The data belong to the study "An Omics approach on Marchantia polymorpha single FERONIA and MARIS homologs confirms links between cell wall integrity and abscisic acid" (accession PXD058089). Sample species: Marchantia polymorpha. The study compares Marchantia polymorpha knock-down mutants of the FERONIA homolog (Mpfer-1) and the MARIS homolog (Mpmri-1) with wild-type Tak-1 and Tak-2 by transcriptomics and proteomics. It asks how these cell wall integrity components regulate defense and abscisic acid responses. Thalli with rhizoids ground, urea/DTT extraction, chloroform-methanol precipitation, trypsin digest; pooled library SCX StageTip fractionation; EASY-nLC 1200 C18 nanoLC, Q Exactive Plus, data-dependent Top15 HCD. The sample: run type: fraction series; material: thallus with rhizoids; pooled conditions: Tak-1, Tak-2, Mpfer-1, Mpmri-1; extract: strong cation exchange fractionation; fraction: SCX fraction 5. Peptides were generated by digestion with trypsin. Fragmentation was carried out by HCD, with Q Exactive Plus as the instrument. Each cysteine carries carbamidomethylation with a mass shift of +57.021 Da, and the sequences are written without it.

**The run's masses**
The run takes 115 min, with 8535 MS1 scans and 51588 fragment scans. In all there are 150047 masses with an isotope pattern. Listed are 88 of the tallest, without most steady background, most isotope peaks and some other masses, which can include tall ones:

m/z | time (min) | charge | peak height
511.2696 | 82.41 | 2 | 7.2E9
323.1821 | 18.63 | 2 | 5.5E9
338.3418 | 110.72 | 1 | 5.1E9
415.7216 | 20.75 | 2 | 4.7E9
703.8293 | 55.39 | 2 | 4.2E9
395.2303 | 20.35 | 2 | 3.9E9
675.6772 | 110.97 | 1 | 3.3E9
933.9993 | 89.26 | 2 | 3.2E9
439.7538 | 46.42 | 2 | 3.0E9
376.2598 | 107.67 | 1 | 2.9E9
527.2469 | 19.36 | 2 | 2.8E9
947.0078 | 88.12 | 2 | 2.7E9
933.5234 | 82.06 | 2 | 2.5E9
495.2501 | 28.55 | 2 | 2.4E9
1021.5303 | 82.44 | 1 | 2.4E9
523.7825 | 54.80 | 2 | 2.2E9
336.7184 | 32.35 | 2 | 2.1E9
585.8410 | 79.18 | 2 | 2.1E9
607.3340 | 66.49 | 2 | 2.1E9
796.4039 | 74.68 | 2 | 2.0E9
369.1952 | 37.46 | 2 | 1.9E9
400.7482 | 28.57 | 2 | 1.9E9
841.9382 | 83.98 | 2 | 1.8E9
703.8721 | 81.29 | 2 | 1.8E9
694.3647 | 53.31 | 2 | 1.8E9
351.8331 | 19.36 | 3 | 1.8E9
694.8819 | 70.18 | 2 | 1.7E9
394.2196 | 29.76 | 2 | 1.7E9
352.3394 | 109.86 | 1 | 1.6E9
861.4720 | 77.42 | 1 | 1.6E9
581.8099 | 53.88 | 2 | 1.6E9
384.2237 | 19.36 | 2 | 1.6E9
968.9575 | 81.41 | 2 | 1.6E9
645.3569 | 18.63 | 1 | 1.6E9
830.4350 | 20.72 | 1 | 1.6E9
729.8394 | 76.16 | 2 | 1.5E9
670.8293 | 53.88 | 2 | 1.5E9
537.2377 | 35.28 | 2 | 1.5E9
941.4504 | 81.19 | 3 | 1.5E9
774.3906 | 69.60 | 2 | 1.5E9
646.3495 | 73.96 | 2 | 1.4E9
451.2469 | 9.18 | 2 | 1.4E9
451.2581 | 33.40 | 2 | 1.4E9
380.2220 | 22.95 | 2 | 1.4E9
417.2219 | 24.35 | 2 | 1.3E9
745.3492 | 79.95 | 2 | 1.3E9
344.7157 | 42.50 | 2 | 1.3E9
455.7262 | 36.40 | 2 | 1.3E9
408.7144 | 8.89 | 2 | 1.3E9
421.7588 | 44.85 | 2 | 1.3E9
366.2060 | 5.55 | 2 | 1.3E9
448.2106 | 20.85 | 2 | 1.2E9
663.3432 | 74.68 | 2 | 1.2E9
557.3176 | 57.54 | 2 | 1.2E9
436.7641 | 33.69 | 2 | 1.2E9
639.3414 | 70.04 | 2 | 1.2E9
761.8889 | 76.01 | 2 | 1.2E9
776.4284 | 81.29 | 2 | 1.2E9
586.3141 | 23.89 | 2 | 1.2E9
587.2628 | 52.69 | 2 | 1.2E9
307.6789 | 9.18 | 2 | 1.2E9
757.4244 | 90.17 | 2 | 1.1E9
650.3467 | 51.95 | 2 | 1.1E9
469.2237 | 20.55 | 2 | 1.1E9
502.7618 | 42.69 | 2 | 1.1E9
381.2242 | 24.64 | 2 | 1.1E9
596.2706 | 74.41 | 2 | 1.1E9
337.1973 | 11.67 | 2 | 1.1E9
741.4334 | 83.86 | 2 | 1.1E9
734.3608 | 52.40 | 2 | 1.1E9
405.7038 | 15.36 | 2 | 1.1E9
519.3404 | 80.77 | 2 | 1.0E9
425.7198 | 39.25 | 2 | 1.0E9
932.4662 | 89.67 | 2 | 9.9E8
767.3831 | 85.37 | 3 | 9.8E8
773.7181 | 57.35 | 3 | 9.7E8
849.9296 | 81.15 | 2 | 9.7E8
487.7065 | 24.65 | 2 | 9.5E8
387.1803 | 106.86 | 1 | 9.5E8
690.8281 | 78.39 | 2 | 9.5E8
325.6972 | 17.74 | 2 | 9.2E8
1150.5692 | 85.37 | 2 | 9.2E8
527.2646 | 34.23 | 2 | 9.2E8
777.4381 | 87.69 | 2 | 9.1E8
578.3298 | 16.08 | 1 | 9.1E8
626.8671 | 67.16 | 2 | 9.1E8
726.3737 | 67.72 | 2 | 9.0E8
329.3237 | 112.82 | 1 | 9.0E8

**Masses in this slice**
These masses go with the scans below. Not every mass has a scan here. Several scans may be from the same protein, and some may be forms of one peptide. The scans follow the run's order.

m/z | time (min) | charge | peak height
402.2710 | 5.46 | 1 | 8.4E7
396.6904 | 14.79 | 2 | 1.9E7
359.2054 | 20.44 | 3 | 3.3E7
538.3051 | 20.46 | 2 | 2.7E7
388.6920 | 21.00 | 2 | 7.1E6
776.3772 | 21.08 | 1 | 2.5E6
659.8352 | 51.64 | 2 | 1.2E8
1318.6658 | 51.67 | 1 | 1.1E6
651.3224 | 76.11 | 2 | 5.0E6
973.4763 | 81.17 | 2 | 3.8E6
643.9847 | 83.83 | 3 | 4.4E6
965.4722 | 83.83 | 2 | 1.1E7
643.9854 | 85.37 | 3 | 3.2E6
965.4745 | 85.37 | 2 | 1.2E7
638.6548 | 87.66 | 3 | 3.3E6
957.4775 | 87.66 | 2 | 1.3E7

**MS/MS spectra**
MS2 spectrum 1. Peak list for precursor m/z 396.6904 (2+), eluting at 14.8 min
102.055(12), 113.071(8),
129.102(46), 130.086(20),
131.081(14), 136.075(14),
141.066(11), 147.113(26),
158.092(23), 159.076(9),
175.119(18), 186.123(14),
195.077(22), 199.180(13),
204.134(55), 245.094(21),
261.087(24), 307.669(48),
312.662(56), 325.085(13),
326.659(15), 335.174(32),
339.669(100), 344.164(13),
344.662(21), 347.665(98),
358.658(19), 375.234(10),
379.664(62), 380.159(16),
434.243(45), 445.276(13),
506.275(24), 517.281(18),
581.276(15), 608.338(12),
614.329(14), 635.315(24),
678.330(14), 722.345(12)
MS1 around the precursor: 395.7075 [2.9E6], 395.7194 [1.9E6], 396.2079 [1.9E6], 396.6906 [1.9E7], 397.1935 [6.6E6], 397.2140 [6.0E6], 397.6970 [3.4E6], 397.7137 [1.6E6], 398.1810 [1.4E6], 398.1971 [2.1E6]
Leading candidate: NPM(ox)VMGK
How sure: 99%
From: STI1 domain-containing protein (AXG93_2953s1090, A0A176WLB3)
Identified fragments: y1-18 129.102, y1-17 130.086, y1 147.113, y2-18 186.123, b2-17 195.077, y2 204.134, y6-64(2+) 307.669, y3 335.174, y6(2+) 339.669, int(PM(ox)V) 344.164, y4 434.243, y5-64 517.281, y5 581.276, y6-64 614.329, y6 678.330

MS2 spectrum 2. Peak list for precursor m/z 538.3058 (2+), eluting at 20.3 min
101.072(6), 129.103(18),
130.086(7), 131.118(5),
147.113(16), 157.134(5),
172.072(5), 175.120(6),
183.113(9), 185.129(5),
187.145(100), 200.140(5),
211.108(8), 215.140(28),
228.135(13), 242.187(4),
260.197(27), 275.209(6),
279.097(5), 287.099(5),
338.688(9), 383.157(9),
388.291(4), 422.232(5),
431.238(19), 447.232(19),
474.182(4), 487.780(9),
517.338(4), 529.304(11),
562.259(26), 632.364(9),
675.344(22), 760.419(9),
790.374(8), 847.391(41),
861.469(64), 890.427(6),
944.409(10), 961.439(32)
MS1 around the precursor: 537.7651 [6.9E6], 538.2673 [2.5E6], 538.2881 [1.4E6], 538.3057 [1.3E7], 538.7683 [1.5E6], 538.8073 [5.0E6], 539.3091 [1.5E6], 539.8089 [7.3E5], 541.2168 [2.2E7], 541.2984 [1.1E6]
Leading candidate: TLTQDELKK
How sure: 99%
From: ribose-5-phosphate isomerase (AXG93_855s1030, A0A176VWL8)
Identified fragments: imm. Q 101.072, y1-18 129.103, y1-17 130.086, y1 147.113, a2 187.145, b2 215.140, int(LK) 242.187, y2 275.209, y3 388.291, y7-18(2+) 422.232, y7(2+) 431.238, int(TQDE) 474.182, y8(2+) 487.780, y4 517.338, prec-18(2+) 529.304, y5 632.364, y6 760.419, y7 861.469
Probably mixed in: INGDIDNGTR, charge 2, m/z 537.76; its peaks: y1 175.120, b2 228.135, y4 447.232, y5 562.259, y6 675.344, y7 790.374, y8 847.391, y9 961.439

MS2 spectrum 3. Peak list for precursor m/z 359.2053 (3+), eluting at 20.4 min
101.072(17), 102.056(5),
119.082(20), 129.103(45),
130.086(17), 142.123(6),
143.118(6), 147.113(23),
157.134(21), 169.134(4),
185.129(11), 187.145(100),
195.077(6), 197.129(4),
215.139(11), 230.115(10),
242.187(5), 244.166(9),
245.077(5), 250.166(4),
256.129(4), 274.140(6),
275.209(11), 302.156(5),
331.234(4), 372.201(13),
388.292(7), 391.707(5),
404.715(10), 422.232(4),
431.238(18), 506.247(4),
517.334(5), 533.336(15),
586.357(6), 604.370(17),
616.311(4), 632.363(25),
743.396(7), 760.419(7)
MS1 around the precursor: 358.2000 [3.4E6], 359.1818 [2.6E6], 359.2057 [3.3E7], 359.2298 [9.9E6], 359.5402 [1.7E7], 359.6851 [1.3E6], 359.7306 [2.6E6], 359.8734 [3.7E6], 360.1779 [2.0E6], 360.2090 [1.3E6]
Same neutral mass as scan 2, in a different charge state and at about the same time. The peaks in common include that scan's b2, y1, y2, y3, y4, y5, y6 and y7(2+).
Leading candidate: TLTQDELKK
How sure: 99%
From: ribose-5-phosphate isomerase (AXG93_855s1030, A0A176VWL8)
Identified fragments: imm. Q 101.072, imm. E 102.056, y1-18 129.103, y1-17 130.086, y1 147.113, a2 187.145, b2-18 197.129, b2 215.139, int(TQ) 230.115, int(LK) 242.187, int(DE) 245.077, y4-18(2+) 250.166, y2 275.209, y6-17(2+) 372.201, y3 388.292, y7-18(2+) 422.232, y7(2+) 431.238, y4 517.334, y5 632.363, y6-17 743.396, y6 760.419

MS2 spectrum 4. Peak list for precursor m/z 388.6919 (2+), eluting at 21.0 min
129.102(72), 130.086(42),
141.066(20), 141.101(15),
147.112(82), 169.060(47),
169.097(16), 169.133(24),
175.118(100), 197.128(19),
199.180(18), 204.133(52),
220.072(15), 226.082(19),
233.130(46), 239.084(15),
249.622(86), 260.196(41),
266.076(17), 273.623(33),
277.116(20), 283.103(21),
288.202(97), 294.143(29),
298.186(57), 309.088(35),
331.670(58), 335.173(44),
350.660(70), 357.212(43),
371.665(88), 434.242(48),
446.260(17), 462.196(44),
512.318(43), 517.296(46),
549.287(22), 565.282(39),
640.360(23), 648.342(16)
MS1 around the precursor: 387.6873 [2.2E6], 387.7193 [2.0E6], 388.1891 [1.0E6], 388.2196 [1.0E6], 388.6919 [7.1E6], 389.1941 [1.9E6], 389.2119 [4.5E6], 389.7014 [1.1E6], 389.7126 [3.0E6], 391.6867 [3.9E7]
Against scan 1, the neutral mass is about 16.00 Da lighter. The peaks in common include scan 1's y1, y2, y3 and y4. Shifted by that mass, divided by the ion's charge: that scan's y5 to 565.282, y6(2+) to 331.670.
Leading candidate: NPMVMGK
How sure: 99%
From: STI1 domain-containing protein (AXG93_2953s1090, A0A176WLB3)
Identified fragments: y1-18 129.102, y1-17 130.086, y1 147.112, y2 204.133, y6(2+) 331.670, y3 335.173, y4 434.242, y5 565.282

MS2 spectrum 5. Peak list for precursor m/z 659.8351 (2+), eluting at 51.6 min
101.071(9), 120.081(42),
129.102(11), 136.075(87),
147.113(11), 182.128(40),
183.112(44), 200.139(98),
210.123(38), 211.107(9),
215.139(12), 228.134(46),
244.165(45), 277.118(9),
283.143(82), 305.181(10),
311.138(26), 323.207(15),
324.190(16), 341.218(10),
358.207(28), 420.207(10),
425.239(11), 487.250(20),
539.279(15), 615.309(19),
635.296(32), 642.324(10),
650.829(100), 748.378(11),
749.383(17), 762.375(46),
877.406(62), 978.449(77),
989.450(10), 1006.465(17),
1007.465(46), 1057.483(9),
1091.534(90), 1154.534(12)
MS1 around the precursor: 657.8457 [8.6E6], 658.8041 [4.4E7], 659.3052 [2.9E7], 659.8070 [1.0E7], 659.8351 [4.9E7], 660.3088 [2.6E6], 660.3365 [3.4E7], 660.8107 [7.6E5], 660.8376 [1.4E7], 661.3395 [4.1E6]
Leading candidate: QVLTDFQENPK
How sure: 99%
From: STI1 domain-containing protein (AXG93_2953s1090, A0A176WLB3)
Identified fragments: a1 101.071, imm. F 120.081, y1-18 129.102, y1 147.113, a2 200.139, b2-18 210.123, b2-17 211.107, int(LT) 215.139, b2 228.134, y2 244.165, b3-18 323.207, b3-17 324.190, b3 341.218, y3 358.207, b4-17 425.239, y4 487.250, b5-18 539.279, y5 615.309, prec-18(2+) 650.829, y6 762.375, y7 877.406, y8 978.449, b9-18 1057.483, y9 1091.534, b10-18 1154.534
Probably mixed in: YFEEISQDTGK, charge 2, m/z 658.80; its peaks: y3 305.181, b2 311.138, y4 420.207, y6 635.296, y7 748.378, y9 1006.465

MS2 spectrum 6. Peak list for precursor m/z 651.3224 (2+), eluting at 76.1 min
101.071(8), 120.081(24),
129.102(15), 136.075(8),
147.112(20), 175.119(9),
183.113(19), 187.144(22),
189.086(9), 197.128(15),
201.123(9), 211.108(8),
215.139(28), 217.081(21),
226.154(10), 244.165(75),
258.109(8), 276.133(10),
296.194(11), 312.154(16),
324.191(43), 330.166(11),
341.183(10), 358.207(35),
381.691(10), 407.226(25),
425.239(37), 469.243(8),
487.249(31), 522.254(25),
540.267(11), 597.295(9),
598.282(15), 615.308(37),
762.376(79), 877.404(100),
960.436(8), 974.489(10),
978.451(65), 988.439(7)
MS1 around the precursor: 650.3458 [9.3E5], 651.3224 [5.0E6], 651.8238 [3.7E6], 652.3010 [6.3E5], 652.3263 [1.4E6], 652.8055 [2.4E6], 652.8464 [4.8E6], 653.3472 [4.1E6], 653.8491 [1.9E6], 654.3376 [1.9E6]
Compared with scan 5, this peptide measures about 17.03 Da lighter. The peaks in common include scan 5's y1, y2, y3, y4, y5, y6, y7 and y8. Shifted by that mass: scan 5's b2 to 211.108, b3 to 324.191.
Leading candidate: (pyro)-QVLTDFQENPK
How sure: 99%
From: STI1 domain-containing protein (AXG93_2953s1090, A0A176WLB3)
Identified fragments: imm. Q 101.071, imm. F 120.081, y1-18 129.102, y1 147.112, a2 183.113, int(LT-28) 187.144, int(TD-28) 189.086, int(LT-18) 197.128, b2 211.108, int(LT) 215.139, int(TD) 217.081, y2-18 226.154, y2 244.165, int(QE) 258.109, int(FQ) 276.133, a3 296.194, int(LTD-18) 312.154, b3 324.191, int(LTD) 330.166, y3-17 341.183, y3 358.207, y6(2+) 381.691, b4-18 407.226, b4 425.239, y4-18 469.243, y4 487.249, b5-18 522.254, b5 540.267, y5-18 597.295, y5-17 598.282, y5 615.308, y6 762.376, y7 877.404, y8-18 960.436, y8 978.451

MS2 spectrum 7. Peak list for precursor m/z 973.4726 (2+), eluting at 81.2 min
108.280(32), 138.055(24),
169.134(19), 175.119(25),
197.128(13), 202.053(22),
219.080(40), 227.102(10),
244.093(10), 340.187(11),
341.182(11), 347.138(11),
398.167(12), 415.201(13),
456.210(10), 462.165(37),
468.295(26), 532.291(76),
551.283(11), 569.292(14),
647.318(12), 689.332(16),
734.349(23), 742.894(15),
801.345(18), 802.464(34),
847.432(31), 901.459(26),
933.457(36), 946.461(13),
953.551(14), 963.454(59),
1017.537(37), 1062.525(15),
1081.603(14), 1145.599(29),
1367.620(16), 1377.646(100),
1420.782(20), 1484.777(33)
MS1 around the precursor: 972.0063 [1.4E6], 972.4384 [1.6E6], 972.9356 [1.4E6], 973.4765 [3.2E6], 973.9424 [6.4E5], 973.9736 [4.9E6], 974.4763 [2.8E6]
Leading candidate: AM(ox)QDPEIQGILSDPIM(ox)R
How sure: 99%
From: STI1 domain-containing protein (AXG93_2953s1090, A0A176WLB3)
Identified fragments: y1 175.119, b2 219.080, int(PEI) 340.187, b3 347.138, b4-64 398.167, b4 462.165, y4-64 468.295, y4 532.291, y5 647.318, y6 734.349, y13(2+) 742.894, b7 801.345, y7 847.432, y9 1017.537, y10-64 1081.603, y10 1145.599, y13-64 1420.782, y13 1484.777

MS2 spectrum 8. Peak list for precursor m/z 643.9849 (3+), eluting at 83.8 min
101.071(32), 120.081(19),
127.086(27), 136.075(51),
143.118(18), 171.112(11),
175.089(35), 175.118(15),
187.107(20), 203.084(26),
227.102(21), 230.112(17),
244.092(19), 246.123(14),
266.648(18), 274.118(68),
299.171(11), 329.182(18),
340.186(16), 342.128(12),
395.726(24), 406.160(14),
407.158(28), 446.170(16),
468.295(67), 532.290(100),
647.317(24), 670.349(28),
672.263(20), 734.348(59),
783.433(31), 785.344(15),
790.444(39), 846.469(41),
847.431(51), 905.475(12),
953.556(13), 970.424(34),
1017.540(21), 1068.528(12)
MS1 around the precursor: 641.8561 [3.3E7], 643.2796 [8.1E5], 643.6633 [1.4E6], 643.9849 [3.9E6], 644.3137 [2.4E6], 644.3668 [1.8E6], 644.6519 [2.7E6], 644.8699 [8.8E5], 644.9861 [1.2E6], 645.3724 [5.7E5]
Compared with scan 7, the neutral mass is about 16.00 Da lighter. Recurring here: that scan's y1, y4, y5, y6, y7 and y9. Shifted by that mass: that scan's b2 to 203.084, b4 to 446.170, b7 to 785.344.
Leading candidate: AMQDPEIQGILSDPIM(ox)R
How sure: 99%
From: STI1 domain-containing protein (AXG93_2953s1090, A0A176WLB3)
Identified fragments: imm. Q 101.071, a2 175.089, y1 175.118, b2 203.084, y4(2+) 266.648, int(IQG) 299.171, int(PEI) 340.186, int(DPE) 342.128, b4 446.170, y4-64 468.295, y4 532.290, y5 647.317, y6-64 670.349, b6 672.263, y6 734.348, y7-64 783.433, b7 785.344, y7 847.431, b9 970.424, y9 1017.540

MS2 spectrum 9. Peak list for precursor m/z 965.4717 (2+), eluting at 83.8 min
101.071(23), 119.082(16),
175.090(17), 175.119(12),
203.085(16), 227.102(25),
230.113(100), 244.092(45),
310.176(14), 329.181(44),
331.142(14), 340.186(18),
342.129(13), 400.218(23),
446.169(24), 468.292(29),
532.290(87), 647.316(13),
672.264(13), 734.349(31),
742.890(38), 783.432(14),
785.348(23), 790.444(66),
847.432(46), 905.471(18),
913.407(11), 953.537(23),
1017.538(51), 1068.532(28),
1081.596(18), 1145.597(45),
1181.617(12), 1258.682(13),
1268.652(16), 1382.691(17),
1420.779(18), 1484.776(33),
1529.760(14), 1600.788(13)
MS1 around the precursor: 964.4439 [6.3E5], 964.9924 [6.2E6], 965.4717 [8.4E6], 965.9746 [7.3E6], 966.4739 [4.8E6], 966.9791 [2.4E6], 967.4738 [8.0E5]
The same neutral mass as scan 8, at another charge and at about the same time. Recurring here: scan 8's b6, b7, y1, y4, y5, y6, y7 and y9.
Leading candidate: AMQDPEIQGILSDPIM(ox)R
How sure: 99%
From: STI1 domain-containing protein (AXG93_2953s1090, A0A176WLB3)
Identified fragments: imm. Q 101.071, a2 175.090, y1 175.119, b2 203.085, int(PE) 227.102, int(QD) 244.092, b3 331.142, int(PEI) 340.186, int(DPE) 342.129, b4 446.169, y4-64 468.292, y4 532.290, y5 647.316, b6 672.264, y6 734.349, y13(2+) 742.890, y7-64 783.432, b7 785.348, y7 847.432, b8 913.407, y9-64 953.537, y9 1017.538, y10-64 1081.596, y10 1145.597, y11 1258.682, y13-64 1420.779, y13 1484.776
Probably mixed in: TQVAFNSLYDPAAQIYK, charge 2, m/z 964.99; its peaks: b2 230.113, y2 310.176, b3 329.181, b4 400.218, y7 790.444, y8 905.471, y9 1068.532, y10 1181.617, y11 1268.652, y12 1382.691, y13 1529.760, y14 1600.788

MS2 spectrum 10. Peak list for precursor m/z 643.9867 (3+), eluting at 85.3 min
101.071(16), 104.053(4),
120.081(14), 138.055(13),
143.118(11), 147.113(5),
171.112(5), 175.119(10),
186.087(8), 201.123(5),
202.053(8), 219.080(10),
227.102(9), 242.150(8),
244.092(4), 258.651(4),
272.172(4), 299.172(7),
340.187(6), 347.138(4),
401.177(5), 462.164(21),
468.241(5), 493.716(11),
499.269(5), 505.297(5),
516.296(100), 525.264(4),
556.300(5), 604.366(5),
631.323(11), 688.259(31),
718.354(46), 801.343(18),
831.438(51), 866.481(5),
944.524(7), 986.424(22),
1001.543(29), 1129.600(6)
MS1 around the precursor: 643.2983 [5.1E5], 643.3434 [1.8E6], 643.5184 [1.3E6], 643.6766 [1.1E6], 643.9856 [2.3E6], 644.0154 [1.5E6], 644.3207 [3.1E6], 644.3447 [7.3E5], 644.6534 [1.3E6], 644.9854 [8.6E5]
Compared with scan 7, this peptide measures about 15.99 Da lighter. Shared peaks include scan 7's b2, b3, b4, b7 and y1. Moved by the same mass: that scan's y4 to 516.296, y5 to 631.323, y6 to 718.354, y7 to 831.438, y9 to 1001.543.
Leading candidate: AM(ox)QDPEIQGILSDPIMR
How sure: 99%
From: STI1 domain-containing protein (AXG93_2953s1090, A0A176WLB3)
Identified fragments: imm. Q 101.071, imm. M 104.053, int(GI-28) 143.118, int(GI) 171.112, y1 175.119, int(QG) 186.087, int(LS) 201.123, b2 219.080, int(PE) 227.102, int(IQ) 242.150, int(QD) 244.092, y4(2+) 258.651, int(IQG) 299.172, int(PEI) 340.187, b3 347.138, b4 462.164, int(PEIQ) 468.241, y4-17 499.269, y4 516.296, int(PEIQG) 525.264, y10-18(2+) 556.300, y5 631.323, b6 688.259, y6 718.354, b7 801.343, y7 831.438, y8 944.524, b9 986.424, y9 1001.543, y10 1129.600

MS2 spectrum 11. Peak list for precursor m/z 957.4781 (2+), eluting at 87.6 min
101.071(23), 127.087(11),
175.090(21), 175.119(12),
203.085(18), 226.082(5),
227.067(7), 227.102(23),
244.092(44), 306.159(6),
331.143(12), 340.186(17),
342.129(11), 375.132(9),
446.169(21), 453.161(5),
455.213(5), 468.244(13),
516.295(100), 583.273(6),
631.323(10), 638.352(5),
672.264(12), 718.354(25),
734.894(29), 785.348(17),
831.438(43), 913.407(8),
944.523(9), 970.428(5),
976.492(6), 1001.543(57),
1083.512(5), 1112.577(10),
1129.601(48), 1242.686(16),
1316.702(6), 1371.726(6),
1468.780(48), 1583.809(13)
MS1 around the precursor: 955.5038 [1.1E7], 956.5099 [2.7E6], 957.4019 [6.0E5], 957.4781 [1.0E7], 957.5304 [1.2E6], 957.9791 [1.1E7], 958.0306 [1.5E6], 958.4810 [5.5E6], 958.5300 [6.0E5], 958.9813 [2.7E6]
Compared with scan 9, this peptide measures about 15.99 Da lighter. Shared peaks include that scan's b2, b3, b4, b6, b7, b8 and y1. Shifted by that mass: scan 9's y4 to 516.295, y5 to 631.323, y6 to 718.354, y7 to 831.438, y9 to 1001.543.
Leading candidate: AMQDPEIQGILSDPIMR
How sure: 99%
From: STI1 domain-containing protein (AXG93_2953s1090, A0A176WLB3)
Identified fragments: imm. Q 101.071, a2 175.090, y1 175.119, b2 203.085, int(PE) 227.102, int(QD) 244.092, y2 306.159, b3 331.143, int(PEI) 340.186, int(DPE) 342.129, int(MQD) 375.132, b4 446.169, int(DPEI) 455.213, int(PEIQ) 468.244, y4 516.295, y5 631.323, int(PEIQGI) 638.352, b6 672.264, y6 718.354, y13(2+) 734.894, b7 785.348, y7 831.438, b8 913.407, y8 944.523, b9 970.428, y9 1001.543, b10 1083.512, y10-17 1112.577, y10 1129.601, y11 1242.686, y12 1371.726, y13 1468.780, y14 1583.809

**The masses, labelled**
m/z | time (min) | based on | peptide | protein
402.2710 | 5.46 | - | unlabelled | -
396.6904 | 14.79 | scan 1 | NPM(ox)VMGK | STI1 domain-containing protein (A0A176WLB3)
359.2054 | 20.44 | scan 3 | TLTQDELKK | ribose-5-phosphate isomerase (A0A176VWL8)
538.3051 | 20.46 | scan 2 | TLTQDELKK | ribose-5-phosphate isomerase (A0A176VWL8)
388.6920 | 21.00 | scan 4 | NPMVMGK | STI1 domain-containing protein (A0A176WLB3)
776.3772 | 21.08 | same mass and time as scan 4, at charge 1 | NPMVMGK | STI1 domain-containing protein (A0A176WLB3)
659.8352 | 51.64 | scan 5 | QVLTDFQENPK | STI1 domain-containing protein (A0A176WLB3)
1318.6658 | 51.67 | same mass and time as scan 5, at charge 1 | QVLTDFQENPK | STI1 domain-containing protein (A0A176WLB3)
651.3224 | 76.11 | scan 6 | (pyro)-QVLTDFQENPK | STI1 domain-containing protein (A0A176WLB3)
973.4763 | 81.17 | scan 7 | AM(ox)QDPEIQGILSDPIM(ox)R | STI1 domain-containing protein (A0A176WLB3)
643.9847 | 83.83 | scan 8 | AMQDPEIQGILSDPIM(ox)R | STI1 domain-containing protein (A0A176WLB3)
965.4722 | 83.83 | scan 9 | AMQDPEIQGILSDPIM(ox)R | STI1 domain-containing protein (A0A176WLB3)
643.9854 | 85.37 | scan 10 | AM(ox)QDPEIQGILSDPIMR | STI1 domain-containing protein (A0A176WLB3)
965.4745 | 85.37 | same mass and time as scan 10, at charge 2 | AM(ox)QDPEIQGILSDPIMR | STI1 domain-containing protein (A0A176WLB3)
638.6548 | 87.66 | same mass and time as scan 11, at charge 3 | AMQDPEIQGILSDPIMR | STI1 domain-containing protein (A0A176WLB3)
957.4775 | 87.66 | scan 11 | AMQDPEIQGILSDPIMR | STI1 domain-containing protein (A0A176WLB3)

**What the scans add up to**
- Scans 1, 4, 5, 6, 7, 8, 9, 10 and 11: 3 peptides of STI1 domain-containing protein (AXG93_2953s1090, A0A176WLB3). These scans cover residues 681-708 and 716-722 of its 735 residues.